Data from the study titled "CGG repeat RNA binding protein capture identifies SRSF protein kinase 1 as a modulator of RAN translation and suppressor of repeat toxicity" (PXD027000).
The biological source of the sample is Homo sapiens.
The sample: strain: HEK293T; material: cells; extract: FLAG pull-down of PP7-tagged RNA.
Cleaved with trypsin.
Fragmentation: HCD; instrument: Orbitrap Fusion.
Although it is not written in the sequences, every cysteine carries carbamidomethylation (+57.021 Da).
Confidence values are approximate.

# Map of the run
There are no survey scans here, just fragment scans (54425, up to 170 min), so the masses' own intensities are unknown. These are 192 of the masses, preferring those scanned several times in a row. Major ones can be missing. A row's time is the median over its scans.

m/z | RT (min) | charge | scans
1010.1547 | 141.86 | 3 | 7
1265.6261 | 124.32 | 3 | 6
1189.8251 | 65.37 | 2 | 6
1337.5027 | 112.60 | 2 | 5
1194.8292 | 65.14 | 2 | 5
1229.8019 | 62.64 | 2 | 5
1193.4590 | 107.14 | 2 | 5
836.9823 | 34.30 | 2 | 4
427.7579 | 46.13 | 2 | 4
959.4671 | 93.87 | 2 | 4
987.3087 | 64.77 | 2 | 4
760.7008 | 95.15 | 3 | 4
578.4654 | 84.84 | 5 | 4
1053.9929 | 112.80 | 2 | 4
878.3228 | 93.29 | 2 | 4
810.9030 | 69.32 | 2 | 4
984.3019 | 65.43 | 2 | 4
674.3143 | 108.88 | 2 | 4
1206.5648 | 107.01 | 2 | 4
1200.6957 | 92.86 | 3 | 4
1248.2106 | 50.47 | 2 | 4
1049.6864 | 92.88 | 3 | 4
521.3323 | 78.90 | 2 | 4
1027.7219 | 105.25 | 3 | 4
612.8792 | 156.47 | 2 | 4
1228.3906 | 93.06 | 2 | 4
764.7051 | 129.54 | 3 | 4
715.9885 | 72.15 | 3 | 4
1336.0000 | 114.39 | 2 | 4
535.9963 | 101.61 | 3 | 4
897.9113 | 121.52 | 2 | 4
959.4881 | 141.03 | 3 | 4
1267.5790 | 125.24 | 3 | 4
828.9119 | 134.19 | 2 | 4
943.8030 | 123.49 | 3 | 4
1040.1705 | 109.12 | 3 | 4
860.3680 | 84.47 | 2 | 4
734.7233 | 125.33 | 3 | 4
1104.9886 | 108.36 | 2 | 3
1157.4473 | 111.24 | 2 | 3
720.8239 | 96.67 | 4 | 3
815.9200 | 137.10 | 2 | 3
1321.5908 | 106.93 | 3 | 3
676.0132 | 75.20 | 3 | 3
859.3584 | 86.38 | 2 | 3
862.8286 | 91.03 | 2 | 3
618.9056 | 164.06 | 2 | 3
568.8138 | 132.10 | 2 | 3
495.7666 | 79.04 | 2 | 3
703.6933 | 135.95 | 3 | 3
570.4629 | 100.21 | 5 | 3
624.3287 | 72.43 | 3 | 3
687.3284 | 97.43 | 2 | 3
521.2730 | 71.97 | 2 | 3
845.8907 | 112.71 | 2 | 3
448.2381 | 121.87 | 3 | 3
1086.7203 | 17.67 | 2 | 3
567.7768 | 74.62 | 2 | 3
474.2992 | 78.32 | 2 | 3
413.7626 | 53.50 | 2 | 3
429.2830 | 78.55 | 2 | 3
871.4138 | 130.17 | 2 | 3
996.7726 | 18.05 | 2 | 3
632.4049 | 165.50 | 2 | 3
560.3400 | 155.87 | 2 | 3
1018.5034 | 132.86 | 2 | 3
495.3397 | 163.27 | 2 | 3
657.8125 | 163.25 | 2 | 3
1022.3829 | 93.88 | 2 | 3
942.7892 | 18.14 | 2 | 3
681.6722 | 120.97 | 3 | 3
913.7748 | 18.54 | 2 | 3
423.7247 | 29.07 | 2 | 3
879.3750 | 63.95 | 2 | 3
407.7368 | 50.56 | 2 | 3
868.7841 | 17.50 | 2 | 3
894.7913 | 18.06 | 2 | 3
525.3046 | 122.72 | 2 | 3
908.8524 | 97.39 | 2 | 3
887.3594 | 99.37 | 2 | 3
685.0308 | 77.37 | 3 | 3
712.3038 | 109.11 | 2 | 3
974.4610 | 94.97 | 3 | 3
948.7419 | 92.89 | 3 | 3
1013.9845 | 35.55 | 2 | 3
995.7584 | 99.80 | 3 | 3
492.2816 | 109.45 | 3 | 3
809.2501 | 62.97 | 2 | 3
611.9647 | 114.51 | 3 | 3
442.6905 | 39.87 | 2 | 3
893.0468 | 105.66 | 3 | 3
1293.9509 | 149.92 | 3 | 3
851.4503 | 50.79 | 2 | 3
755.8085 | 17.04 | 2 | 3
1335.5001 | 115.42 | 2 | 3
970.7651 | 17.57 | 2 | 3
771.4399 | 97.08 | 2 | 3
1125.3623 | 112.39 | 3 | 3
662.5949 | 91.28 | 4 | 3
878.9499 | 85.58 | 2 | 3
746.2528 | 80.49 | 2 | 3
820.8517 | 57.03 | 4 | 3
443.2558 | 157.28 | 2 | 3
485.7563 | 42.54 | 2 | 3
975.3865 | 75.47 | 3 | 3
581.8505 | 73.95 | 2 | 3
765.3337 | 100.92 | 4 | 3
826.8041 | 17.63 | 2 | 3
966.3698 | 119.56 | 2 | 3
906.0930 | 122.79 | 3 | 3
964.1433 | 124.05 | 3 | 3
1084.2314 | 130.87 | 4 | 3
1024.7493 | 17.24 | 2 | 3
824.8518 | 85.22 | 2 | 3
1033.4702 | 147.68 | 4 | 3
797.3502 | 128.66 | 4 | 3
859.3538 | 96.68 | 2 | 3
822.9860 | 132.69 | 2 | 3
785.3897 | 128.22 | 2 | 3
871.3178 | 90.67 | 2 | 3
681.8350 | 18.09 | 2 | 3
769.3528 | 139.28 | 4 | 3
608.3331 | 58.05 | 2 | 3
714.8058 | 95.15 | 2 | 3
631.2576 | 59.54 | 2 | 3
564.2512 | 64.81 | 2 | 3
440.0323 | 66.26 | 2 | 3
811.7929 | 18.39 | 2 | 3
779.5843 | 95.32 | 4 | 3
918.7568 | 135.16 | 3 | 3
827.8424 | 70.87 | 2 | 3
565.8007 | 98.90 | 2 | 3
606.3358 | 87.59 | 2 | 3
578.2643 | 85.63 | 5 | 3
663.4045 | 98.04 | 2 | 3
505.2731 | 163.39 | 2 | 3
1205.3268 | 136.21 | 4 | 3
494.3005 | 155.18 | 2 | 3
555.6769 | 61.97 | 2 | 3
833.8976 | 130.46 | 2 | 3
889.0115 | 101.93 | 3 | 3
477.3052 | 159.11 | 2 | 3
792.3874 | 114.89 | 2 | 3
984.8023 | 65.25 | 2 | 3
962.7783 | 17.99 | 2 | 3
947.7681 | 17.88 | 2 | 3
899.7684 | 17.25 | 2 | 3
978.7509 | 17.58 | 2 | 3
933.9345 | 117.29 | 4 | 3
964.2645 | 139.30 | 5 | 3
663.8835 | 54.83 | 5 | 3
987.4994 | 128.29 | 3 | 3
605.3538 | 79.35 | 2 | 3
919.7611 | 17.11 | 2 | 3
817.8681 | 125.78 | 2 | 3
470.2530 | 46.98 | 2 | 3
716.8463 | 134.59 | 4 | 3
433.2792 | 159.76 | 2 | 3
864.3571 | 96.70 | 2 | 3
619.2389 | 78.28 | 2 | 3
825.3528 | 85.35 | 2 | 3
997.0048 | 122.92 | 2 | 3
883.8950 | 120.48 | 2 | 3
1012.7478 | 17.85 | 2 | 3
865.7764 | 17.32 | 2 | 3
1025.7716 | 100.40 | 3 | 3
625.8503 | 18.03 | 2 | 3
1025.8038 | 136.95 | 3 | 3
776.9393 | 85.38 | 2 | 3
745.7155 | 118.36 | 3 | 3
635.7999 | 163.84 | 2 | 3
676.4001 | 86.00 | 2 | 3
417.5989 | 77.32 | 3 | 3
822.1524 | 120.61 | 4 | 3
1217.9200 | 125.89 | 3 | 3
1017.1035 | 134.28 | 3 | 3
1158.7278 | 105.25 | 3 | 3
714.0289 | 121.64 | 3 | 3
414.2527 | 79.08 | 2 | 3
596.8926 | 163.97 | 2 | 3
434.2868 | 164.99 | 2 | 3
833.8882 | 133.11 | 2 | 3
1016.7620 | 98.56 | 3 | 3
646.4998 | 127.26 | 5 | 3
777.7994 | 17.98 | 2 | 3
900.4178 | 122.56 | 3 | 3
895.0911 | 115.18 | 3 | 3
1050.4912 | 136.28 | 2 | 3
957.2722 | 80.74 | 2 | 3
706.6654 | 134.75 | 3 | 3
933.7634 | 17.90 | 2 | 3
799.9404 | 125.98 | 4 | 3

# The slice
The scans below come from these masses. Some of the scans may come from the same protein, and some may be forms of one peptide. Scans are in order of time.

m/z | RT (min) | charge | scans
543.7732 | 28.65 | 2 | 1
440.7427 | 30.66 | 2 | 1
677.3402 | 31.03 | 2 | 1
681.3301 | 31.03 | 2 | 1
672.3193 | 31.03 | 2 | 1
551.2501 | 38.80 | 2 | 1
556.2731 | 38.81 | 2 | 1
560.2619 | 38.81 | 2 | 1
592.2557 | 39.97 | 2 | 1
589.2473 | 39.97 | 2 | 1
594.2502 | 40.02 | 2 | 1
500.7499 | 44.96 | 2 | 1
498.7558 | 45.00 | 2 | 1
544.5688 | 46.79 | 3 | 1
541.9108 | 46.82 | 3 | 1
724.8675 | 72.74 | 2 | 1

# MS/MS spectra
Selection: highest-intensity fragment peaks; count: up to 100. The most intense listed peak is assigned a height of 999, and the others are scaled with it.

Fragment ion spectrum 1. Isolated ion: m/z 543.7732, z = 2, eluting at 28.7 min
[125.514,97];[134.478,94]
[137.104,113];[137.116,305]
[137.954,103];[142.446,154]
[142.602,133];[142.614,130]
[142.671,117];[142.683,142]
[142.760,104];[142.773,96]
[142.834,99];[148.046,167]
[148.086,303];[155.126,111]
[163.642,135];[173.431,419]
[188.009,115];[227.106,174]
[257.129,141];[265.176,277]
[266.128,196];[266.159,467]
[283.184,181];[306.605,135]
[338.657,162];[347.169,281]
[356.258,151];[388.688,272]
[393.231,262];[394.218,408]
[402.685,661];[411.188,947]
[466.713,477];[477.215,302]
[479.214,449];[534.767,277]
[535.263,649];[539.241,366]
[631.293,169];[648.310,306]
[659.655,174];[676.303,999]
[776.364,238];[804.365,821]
Top hit: R[+10.0083]EDQHQQK[+8.0142] (confidence 0.99)
Protein: Nuclear speckle splicing regulatory protein 1 (NSRP1, Q9H0G5)
Fragment matches: 137.12 y1-H2O; 155.13 y1; 265.18 y2-H2O; 266.16 y2-NH3; 283.18 y2; 338.66 b5²⁺; 393.23 y3-H2O; 394.22 y3-NH3; 402.69 b6²⁺; 411.19 b3; 466.71 b7²⁺; 534.77 parent-H2O²⁺; 535.26 parent-NH3²⁺; 539.24 b4; 648.31 a5; 676.30 b5; 776.36 a6; 804.37 b6

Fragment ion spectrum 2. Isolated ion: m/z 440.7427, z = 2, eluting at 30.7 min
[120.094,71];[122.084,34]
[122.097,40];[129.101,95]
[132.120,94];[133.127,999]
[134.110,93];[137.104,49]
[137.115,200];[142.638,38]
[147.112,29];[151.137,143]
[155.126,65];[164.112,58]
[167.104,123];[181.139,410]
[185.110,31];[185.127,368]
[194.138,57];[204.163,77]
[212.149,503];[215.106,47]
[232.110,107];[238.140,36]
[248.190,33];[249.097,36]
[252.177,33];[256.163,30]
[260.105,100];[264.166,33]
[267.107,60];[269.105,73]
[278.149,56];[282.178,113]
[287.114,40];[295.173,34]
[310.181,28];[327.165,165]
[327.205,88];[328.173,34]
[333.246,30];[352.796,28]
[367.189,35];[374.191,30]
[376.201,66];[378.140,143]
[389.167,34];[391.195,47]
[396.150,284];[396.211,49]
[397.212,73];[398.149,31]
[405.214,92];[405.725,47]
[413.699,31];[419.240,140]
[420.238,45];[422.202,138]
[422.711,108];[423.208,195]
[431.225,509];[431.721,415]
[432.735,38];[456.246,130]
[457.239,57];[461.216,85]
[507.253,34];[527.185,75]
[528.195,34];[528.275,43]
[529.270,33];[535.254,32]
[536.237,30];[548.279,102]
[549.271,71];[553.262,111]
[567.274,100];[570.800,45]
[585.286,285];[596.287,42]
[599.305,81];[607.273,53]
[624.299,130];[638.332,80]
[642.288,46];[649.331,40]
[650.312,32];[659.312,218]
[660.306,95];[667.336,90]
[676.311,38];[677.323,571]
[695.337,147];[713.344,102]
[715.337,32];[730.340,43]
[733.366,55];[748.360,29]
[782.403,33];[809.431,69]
Top hit: AK[+4.0251]EEHMK[+4.0251] (confidence 0.99)
Protein: Nuclear speckle splicing regulatory protein 1 (NSRP1, Q9H0G5)
Fragment matches: 133.13 y1-H2O; 134.11 y1-NH3; 151.14 y1; 204.16 b2; 264.17 y2-H2O; 282.18 y2; 419.24 y3; 548.28 y4; 599.31 b5; 659.31 y5-H2O; 660.31 y5-NH3; 677.32 y5; 730.34 b6; 809.43 y6

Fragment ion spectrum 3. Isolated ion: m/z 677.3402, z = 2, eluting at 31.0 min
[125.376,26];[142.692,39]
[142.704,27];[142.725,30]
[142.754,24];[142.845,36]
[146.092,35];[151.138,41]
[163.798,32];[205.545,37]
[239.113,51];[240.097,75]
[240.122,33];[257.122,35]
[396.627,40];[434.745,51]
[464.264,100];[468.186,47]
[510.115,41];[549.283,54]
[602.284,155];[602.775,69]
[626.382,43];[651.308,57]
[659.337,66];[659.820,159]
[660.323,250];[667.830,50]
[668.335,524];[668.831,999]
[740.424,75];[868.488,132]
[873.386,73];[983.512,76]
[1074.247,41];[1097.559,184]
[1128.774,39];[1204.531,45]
Top hit: QQNDQNR[+6.0201]PSEK[+4.0251] (confidence 0.99)
Protein: Nuclear speckle splicing regulatory protein 1 (NSRP1, Q9H0G5)
Fragment matches: 151.14 y1; 239.11 b2-H2O; 240.10 b2-NH3; 257.12 b2; 434.75 y7²⁺; 464.26 y4; 468.19 b4-H2O; 549.28 y9²⁺; 602.28 b10²⁺; 626.38 y5; 668.34 parent-H2O²⁺; 668.83 parent-NH3²⁺; 740.42 y6; 868.49 y7; 873.39 b7-NH3; 983.51 y8; 1097.56 y9

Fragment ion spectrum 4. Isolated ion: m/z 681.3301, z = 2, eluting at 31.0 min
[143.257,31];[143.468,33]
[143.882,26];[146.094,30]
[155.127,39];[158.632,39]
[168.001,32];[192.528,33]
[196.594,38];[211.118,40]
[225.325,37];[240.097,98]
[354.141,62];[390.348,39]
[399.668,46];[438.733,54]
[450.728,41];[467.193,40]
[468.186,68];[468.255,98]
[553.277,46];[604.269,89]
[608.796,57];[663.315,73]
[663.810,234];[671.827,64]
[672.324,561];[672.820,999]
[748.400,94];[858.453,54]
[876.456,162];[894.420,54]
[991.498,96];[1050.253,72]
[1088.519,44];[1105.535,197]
Compared with scan 3, the neutral mass is about 7.98 Da heavier. Shifted by that mass, divided by the ion's charge: that scan's y6 to 748.40, y7 to 876.46, y7²⁺ to 438.73, y8 to 991.50, y9 to 1105.54.
Top hit: QQNDQNR[+10.0083]PSEK[+8.0142] (confidence 0.99)
Protein: Nuclear speckle splicing regulatory protein 1 (NSRP1, Q9H0G5)
Fragment matches: 155.13 y1; 240.10 b2-NH3; 354.14 b3-NH3; 438.73 y7²⁺; 468.19 b4-H2O; 468.26 y4; 553.28 y9²⁺; 604.27 b10²⁺; 608.80 y10-NH3²⁺; 672.32 parent-H2O²⁺; 672.82 parent-NH3²⁺; 748.40 y6; 858.45 y7-H2O; 876.46 y7; 894.42 b7; 991.50 y8; 1088.52 y9-NH3; 1105.54 y9

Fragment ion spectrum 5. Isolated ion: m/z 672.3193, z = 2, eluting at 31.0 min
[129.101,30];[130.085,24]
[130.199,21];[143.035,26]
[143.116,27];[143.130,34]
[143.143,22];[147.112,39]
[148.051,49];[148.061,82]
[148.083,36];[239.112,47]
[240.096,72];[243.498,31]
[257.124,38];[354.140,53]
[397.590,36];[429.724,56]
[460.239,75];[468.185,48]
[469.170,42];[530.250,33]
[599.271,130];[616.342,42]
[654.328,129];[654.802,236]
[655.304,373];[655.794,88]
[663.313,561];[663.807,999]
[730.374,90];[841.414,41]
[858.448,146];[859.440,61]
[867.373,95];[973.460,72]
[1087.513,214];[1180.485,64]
Relative to scan 3, this peptide measures about 10.04 Da lighter. Recurring here: scan 3's b2. Shifted by that mass, divided by the ion's charge: that scan's y5 to 616.34, y6 to 730.37, y7 to 858.45, y7²⁺ to 429.72, y8 to 973.46.
Top hit: QQNDQNRPSEK (confidence 0.99)
Protein: Nuclear speckle splicing regulatory protein 1 (NSRP1, Q9H0G5)
Fragment matches: 129.10 y1-H2O; 130.09 y1-NH3; 147.11 y1; 239.11 b2-H2O; 240.10 b2-NH3; 257.12 b2; 354.14 b3-NH3; 429.72 y7²⁺; 460.24 y4; 468.19 b4-H2O; 469.17 b4-NH3; 599.27 b10²⁺; 616.34 y5; 663.31 parent-H2O²⁺; 663.81 parent-NH3²⁺; 730.37 y6; 841.41 y7-NH3; 858.45 y7; 867.37 b7-NH3; 973.46 y8; 1087.51 y9; 1180.49 b10-NH3

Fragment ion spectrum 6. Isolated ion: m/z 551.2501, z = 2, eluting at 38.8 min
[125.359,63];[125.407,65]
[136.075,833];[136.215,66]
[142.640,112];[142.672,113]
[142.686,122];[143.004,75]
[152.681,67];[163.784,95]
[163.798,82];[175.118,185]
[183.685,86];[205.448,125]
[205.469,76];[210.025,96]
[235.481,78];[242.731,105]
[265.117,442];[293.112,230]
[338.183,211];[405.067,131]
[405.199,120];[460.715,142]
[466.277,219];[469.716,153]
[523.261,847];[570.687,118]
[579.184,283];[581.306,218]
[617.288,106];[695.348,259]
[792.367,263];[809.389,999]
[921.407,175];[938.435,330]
Top hit: YENNDKYR (confidence 0.99)
Protein: Nuclear speckle splicing regulatory protein 1 (NSRP1, Q9H0G5)
Fragment matches: 136.08 imm(Y); 175.12 y1; 265.12 a2; 293.11 b2; 338.18 y2; 405.20 y6²⁺; 460.72 y7-H2O²⁺; 466.28 y3; 469.72 y7²⁺; 581.31 y4; 695.35 y5; 792.37 y6-NH3; 809.39 y6; 921.41 y7-NH3; 938.44 y7

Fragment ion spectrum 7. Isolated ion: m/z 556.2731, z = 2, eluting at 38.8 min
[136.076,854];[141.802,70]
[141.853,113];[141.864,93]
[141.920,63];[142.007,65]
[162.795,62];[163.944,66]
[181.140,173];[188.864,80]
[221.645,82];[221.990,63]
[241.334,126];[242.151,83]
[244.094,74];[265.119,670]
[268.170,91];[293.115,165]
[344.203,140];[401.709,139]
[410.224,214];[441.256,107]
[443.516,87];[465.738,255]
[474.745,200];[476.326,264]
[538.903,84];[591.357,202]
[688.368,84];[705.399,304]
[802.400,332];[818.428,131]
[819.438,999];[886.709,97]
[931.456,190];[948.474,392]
Relative to scan 6, this peptide measures about 10.05 Da heavier. Recurring here: scan 6's b2. Moved by the same mass, divided by the ion's charge: that scan's y3 to 476.33, y4 to 591.36, y5 to 705.40, y6 to 819.44, y6²⁺ to 410.22.
Top hit: YENNDK[+4.0251]YR[+6.0201] (confidence 0.99)
Protein: Nuclear speckle splicing regulatory protein 1 (NSRP1, Q9H0G5)
Fragment matches: 136.08 imm(Y); 181.14 y1; 244.09 int(EN); 265.12 a2; 293.12 b2; 344.20 y2; 401.71 y6-NH3²⁺; 410.22 y6²⁺; 465.74 y7-H2O²⁺; 474.75 y7²⁺; 476.33 y3; 591.36 y4; 688.37 y5-NH3; 705.40 y5; 819.44 y6; 931.46 y7-NH3; 948.47 y7

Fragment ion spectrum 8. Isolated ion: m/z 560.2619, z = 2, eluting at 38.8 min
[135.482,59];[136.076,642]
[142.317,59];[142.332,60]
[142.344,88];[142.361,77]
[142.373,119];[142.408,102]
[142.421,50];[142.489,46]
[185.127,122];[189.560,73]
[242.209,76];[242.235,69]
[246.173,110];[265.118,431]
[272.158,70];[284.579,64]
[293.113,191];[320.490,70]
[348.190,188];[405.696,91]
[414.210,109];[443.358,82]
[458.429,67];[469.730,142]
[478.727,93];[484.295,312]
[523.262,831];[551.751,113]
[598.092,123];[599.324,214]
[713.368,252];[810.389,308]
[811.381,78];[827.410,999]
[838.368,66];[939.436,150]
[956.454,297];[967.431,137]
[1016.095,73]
Against scan 6, this peptide measures about 18.02 Da heavier. Shared peaks include scan 6's b2. Shifted by that mass, divided by the ion's charge: scan 6's y3 to 484.30, y4 to 599.32, y5 to 713.37, y6 to 827.41, y6²⁺ to 414.21.
Top hit: YENNDK[+8.0142]YR[+10.0083] (confidence 0.99)
Protein: Nuclear speckle splicing regulatory protein 1 (NSRP1, Q9H0G5)
Fragment matches: 136.08 imm(Y); 185.13 y1; 265.12 a2; 293.11 b2; 348.19 y2; 405.70 y6-NH3²⁺; 414.21 y6²⁺; 469.73 y7-H2O²⁺; 478.73 y7²⁺; 484.30 y3; 551.75 parent-NH3²⁺; 599.32 y4; 713.37 y5; 810.39 y6-NH3; 827.41 y6; 956.45 y7

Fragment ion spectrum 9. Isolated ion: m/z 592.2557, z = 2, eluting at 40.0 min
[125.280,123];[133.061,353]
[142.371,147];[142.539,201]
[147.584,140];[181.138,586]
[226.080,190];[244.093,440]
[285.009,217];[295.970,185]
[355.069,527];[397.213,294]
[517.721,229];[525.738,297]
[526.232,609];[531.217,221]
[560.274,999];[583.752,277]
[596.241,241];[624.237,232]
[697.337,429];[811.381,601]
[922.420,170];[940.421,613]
Top hit: DQENHYTDR[+6.0201] (confidence 0.99)
Protein: Nuclear speckle splicing regulatory protein 1 (NSRP1, Q9H0G5)
Fragment matches: 181.14 y1; 226.08 b2-H2O; 244.09 b2; 397.21 y3; 525.74 y8-H2O²⁺; 526.23 y8-NH3²⁺; 560.27 y4; 596.24 a5; 624.24 b5; 697.34 y5; 811.38 y6; 922.42 y7-H2O; 940.42 y7

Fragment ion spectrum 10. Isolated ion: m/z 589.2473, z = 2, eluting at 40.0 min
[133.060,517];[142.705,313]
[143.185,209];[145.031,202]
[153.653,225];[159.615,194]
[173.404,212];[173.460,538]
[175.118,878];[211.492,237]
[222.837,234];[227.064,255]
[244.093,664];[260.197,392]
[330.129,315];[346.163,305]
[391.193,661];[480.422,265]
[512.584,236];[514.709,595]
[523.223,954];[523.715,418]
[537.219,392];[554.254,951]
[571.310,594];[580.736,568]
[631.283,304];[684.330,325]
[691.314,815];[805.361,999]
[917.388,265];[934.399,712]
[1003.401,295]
Compared with scan 9, the neutral mass is about 6.02 Da lighter. Shared peaks include that scan's b2. Shifted by that mass: scan 9's y1 to 175.12, y3 to 391.19, y4 to 554.25, y5 to 691.31, y6 to 805.36.
Top hit: DQENHYTDR (confidence 0.99)
Protein: Nuclear speckle splicing regulatory protein 1 (NSRP1, Q9H0G5)
Fragment matches: 175.12 y1; 227.06 b2-NH3; 244.09 b2; 346.16 y5²⁺; 391.19 y3; 523.22 y8-NH3²⁺; 554.25 y4; 580.74 parent-NH3²⁺; 691.31 y5; 805.36 y6; 934.40 y7

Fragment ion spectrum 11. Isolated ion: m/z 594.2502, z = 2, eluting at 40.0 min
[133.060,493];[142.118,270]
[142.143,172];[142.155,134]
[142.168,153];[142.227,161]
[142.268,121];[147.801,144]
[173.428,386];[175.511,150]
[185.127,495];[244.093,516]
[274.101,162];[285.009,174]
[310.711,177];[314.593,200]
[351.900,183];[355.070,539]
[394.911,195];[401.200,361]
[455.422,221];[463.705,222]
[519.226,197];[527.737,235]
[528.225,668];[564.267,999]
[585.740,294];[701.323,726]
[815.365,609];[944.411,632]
Relative to scan 10, this peptide measures about 10.01 Da heavier. The peaks in common include that scan's b2. Moved by the same mass: that scan's y1 to 185.13, y3 to 401.20, y4 to 564.27, y5 to 701.32, y6 to 815.37.
Top hit: DQENHYTDR[+10.0083] (confidence 0.99)
Protein: Nuclear speckle splicing regulatory protein 1 (NSRP1, Q9H0G5)
Fragment matches: 185.13 y1; 244.09 b2; 401.20 y3; 463.71 y7-H2O²⁺; 527.74 y8-H2O²⁺; 528.23 y8-NH3²⁺; 564.27 y4; 585.74 parent-NH3²⁺; 701.32 y5; 815.37 y6; 944.41 y7

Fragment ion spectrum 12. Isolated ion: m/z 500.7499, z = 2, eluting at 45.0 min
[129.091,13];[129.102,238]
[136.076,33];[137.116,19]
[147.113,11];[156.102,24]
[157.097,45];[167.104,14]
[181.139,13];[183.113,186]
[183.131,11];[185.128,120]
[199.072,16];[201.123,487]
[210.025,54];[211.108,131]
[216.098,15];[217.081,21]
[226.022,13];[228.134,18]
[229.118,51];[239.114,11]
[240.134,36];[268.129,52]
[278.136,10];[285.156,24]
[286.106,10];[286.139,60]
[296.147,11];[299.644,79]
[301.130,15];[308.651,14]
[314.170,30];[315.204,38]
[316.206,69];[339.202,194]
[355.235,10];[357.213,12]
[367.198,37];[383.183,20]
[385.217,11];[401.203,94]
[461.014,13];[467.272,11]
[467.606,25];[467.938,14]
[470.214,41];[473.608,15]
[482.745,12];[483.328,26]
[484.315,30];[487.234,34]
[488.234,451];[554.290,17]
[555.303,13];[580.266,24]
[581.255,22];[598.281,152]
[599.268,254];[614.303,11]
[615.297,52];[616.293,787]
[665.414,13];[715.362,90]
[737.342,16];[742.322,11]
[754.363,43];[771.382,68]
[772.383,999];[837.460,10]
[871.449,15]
Top hit: EVGVQSSER[+10.0083] (confidence 0.99)
Protein: Nuclear speckle splicing regulatory protein 1 (NSRP1, Q9H0G5)
Fragment matches: 129.10 int(VG-CO); 157.10 int(VG); 185.13 y1; 199.07 int(SE-H2O); 201.12 a2; 211.11 b2-H2O; 216.10 int(QS); 217.08 int(SE); 228.13 int(VQ); 229.12 b2; 268.13 b3-H2O; 285.16 int(GVQ); 286.14 b3; 299.64 y5-H2O²⁺; 308.65 y5²⁺; 314.17 y2; 367.20 b4-H2O; 401.20 y3; 488.23 y4; 598.28 y5-H2O; 599.27 y5-NH3; 616.29 y5; 715.36 y6; 772.38 y7; 871.45 y8

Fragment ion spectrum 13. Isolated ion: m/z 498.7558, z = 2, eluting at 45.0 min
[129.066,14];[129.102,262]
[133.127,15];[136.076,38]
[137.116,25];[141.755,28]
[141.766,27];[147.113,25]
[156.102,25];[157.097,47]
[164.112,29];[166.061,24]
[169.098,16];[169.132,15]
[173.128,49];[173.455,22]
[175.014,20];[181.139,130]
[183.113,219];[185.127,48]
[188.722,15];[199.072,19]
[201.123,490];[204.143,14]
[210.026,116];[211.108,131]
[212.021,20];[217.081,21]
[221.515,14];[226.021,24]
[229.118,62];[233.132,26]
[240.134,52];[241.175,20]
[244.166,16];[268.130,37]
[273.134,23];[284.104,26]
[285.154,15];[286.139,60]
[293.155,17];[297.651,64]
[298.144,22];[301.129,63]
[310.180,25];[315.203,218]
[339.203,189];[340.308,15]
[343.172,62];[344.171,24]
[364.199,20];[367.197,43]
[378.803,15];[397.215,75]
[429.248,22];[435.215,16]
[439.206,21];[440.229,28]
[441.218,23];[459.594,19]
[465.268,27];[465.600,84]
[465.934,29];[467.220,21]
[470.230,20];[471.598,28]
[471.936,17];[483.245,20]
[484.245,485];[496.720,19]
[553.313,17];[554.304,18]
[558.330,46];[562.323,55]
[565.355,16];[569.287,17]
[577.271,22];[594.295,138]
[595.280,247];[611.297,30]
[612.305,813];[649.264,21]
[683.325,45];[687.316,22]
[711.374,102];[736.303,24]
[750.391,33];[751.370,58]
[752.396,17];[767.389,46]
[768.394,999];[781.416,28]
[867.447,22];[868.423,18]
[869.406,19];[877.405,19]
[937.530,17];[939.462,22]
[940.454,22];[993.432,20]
Relative to scan 12, the neutral mass is about 3.99 Da lighter. The peaks in common include scan 12's b2 and b3. Moved by the same mass: scan 12's y1 to 181.14, y2 to 310.18, y3 to 397.22, y4 to 484.25, y5 to 612.31.
Top hit: EVGVQSSER[+6.0201] (confidence 0.99)
Protein: Nuclear speckle splicing regulatory protein 1 (NSRP1, Q9H0G5)
Fragment matches: 129.10 int(VG-CO); 157.10 int(VG); 164.11 y1-NH3; 181.14 y1; 199.07 int(SE-H2O); 201.12 a2; 211.11 b2-H2O; 217.08 int(SE); 229.12 b2; 268.13 b3-H2O; 285.15 int(GVQ); 286.14 b3; 293.16 y2-NH3; 297.65 y5-H2O²⁺; 298.14 y5-NH3²⁺; 310.18 y2; 367.20 b4-H2O; 397.22 y3; 467.22 y4-NH3; 484.25 y4; 594.30 y5-H2O; 595.28 y5-NH3; 612.31 y5; 711.37 y6; 750.39 y7-H2O; 751.37 y7-NH3; 768.39 y7

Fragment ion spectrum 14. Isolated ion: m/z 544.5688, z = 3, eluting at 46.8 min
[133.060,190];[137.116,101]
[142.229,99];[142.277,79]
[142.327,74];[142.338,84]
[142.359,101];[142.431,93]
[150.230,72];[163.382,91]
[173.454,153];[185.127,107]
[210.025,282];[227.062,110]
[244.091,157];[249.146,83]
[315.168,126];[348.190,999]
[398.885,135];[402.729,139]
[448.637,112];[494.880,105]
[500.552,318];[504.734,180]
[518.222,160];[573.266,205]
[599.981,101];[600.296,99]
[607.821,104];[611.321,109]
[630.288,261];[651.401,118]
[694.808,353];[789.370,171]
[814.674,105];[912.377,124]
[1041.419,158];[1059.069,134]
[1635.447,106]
Top hit: DQENHYTDR[+10.0083]DYR[+10.0083] (confidence 0.99)
Protein: Nuclear speckle splicing regulatory protein 1 (NSRP1, Q9H0G5)
Fragment matches: 185.13 y1; 227.06 b2-NH3; 244.09 b2; 315.17 y4²⁺; 348.19 y2; 504.73 y7²⁺; 573.27 y8²⁺; 611.32 y4-H2O; 630.29 y9²⁺; 694.81 y10²⁺

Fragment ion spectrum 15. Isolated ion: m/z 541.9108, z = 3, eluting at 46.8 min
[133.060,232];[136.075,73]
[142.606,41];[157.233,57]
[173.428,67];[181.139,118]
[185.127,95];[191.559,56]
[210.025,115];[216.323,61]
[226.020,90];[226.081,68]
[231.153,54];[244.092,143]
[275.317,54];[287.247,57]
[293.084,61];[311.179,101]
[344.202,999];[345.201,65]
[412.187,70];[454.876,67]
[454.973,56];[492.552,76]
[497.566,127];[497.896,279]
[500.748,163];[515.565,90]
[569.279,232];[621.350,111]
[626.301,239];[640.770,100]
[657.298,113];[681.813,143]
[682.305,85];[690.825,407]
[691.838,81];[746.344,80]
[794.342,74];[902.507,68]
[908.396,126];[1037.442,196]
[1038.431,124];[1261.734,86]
Compared with scan 14, the neutral mass is about 7.97 Da lighter. Shared peaks include scan 14's b2. Moved by the same mass, divided by the ion's charge: that scan's y4²⁺ to 311.18, y7²⁺ to 500.75, y8²⁺ to 569.28, y9²⁺ to 626.30, y10²⁺ to 690.83.
Top hit: DQENHYTDR[+6.0201]DYR[+6.0201] (confidence 0.99)
Protein: Nuclear speckle splicing regulatory protein 1 (NSRP1, Q9H0G5)
Fragment matches: 136.08 imm(Y); 181.14 y1; 226.08 b2-H2O; 244.09 b2; 311.18 y4²⁺; 344.20 y2; 500.75 y7²⁺; 569.28 y8²⁺; 621.35 y4; 626.30 y9²⁺; 640.77 b10²⁺; 681.81 y10-H2O²⁺; 682.31 y10-NH3²⁺; 690.83 y10²⁺; 746.34 y11-NH3²⁺

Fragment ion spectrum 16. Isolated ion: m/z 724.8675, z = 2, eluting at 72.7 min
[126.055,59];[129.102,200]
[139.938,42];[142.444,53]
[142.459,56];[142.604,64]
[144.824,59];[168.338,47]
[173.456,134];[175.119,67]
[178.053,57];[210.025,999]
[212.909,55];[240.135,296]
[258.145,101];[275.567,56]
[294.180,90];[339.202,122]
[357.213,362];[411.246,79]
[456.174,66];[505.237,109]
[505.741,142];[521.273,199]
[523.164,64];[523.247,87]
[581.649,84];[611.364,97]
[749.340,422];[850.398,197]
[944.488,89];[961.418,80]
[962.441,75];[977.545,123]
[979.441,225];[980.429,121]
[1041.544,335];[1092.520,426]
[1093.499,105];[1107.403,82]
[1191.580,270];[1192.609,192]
Top hit: EKVIETPENDFK (confidence 0.99)
Protein: Nuclear speckle splicing regulatory protein 1 (NSRP1, Q9H0G5)
Fragment matches: 129.10 y1-H2O; 240.14 b2-H2O; 258.15 b2; 294.18 y2; 339.20 b3-H2O; 357.21 b3; 456.17 int(PEND); 505.24 y4-H2O; 523.25 y4; 749.34 y6; 850.40 y7; 961.42 y8-H2O; 979.44 y8; 1092.52 y9; 1191.58 y10

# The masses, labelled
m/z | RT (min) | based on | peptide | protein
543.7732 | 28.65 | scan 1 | R[+10.0083]EDQHQQK[+8.0142] | NSRP1
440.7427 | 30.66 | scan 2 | AK[+4.0251]EEHMK[+4.0251] | NSRP1
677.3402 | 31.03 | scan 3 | QQNDQNR[+6.0201]PSEK[+4.0251] | NSRP1
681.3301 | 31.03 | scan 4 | QQNDQNR[+10.0083]PSEK[+8.0142] | NSRP1
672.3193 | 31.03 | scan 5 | QQNDQNRPSEK | NSRP1
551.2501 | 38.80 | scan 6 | YENNDKYR | NSRP1
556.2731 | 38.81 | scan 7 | YENNDK[+4.0251]YR[+6.0201] | NSRP1
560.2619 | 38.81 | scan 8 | YENNDK[+8.0142]YR[+10.0083] | NSRP1
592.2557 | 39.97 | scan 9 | DQENHYTDR[+6.0201] | NSRP1
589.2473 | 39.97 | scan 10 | DQENHYTDR | NSRP1
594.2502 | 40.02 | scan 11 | DQENHYTDR[+10.0083] | NSRP1
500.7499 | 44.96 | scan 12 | EVGVQSSER[+10.0083] | NSRP1
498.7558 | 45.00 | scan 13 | EVGVQSSER[+6.0201] | NSRP1
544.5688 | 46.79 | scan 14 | DQENHYTDR[+10.0083]DYR[+10.0083] | NSRP1
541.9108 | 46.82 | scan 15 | DQENHYTDR[+6.0201]DYR[+6.0201] | NSRP1
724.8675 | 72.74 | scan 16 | EKVIETPENDFK | NSRP1

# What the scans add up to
- Scans 1, 2, 3, 4, 5, 6, 7, 8, 9, 10, 11, 12, 13, 14, 15 and 16: 8 peptides of Nuclear speckle splicing regulatory protein 1 (NSRP1, Q9H0G5). These scans cover residues 270-281, 316-323, 327-338, 397-407, 416-422, 428-435 and 441-449 of its 558 residues.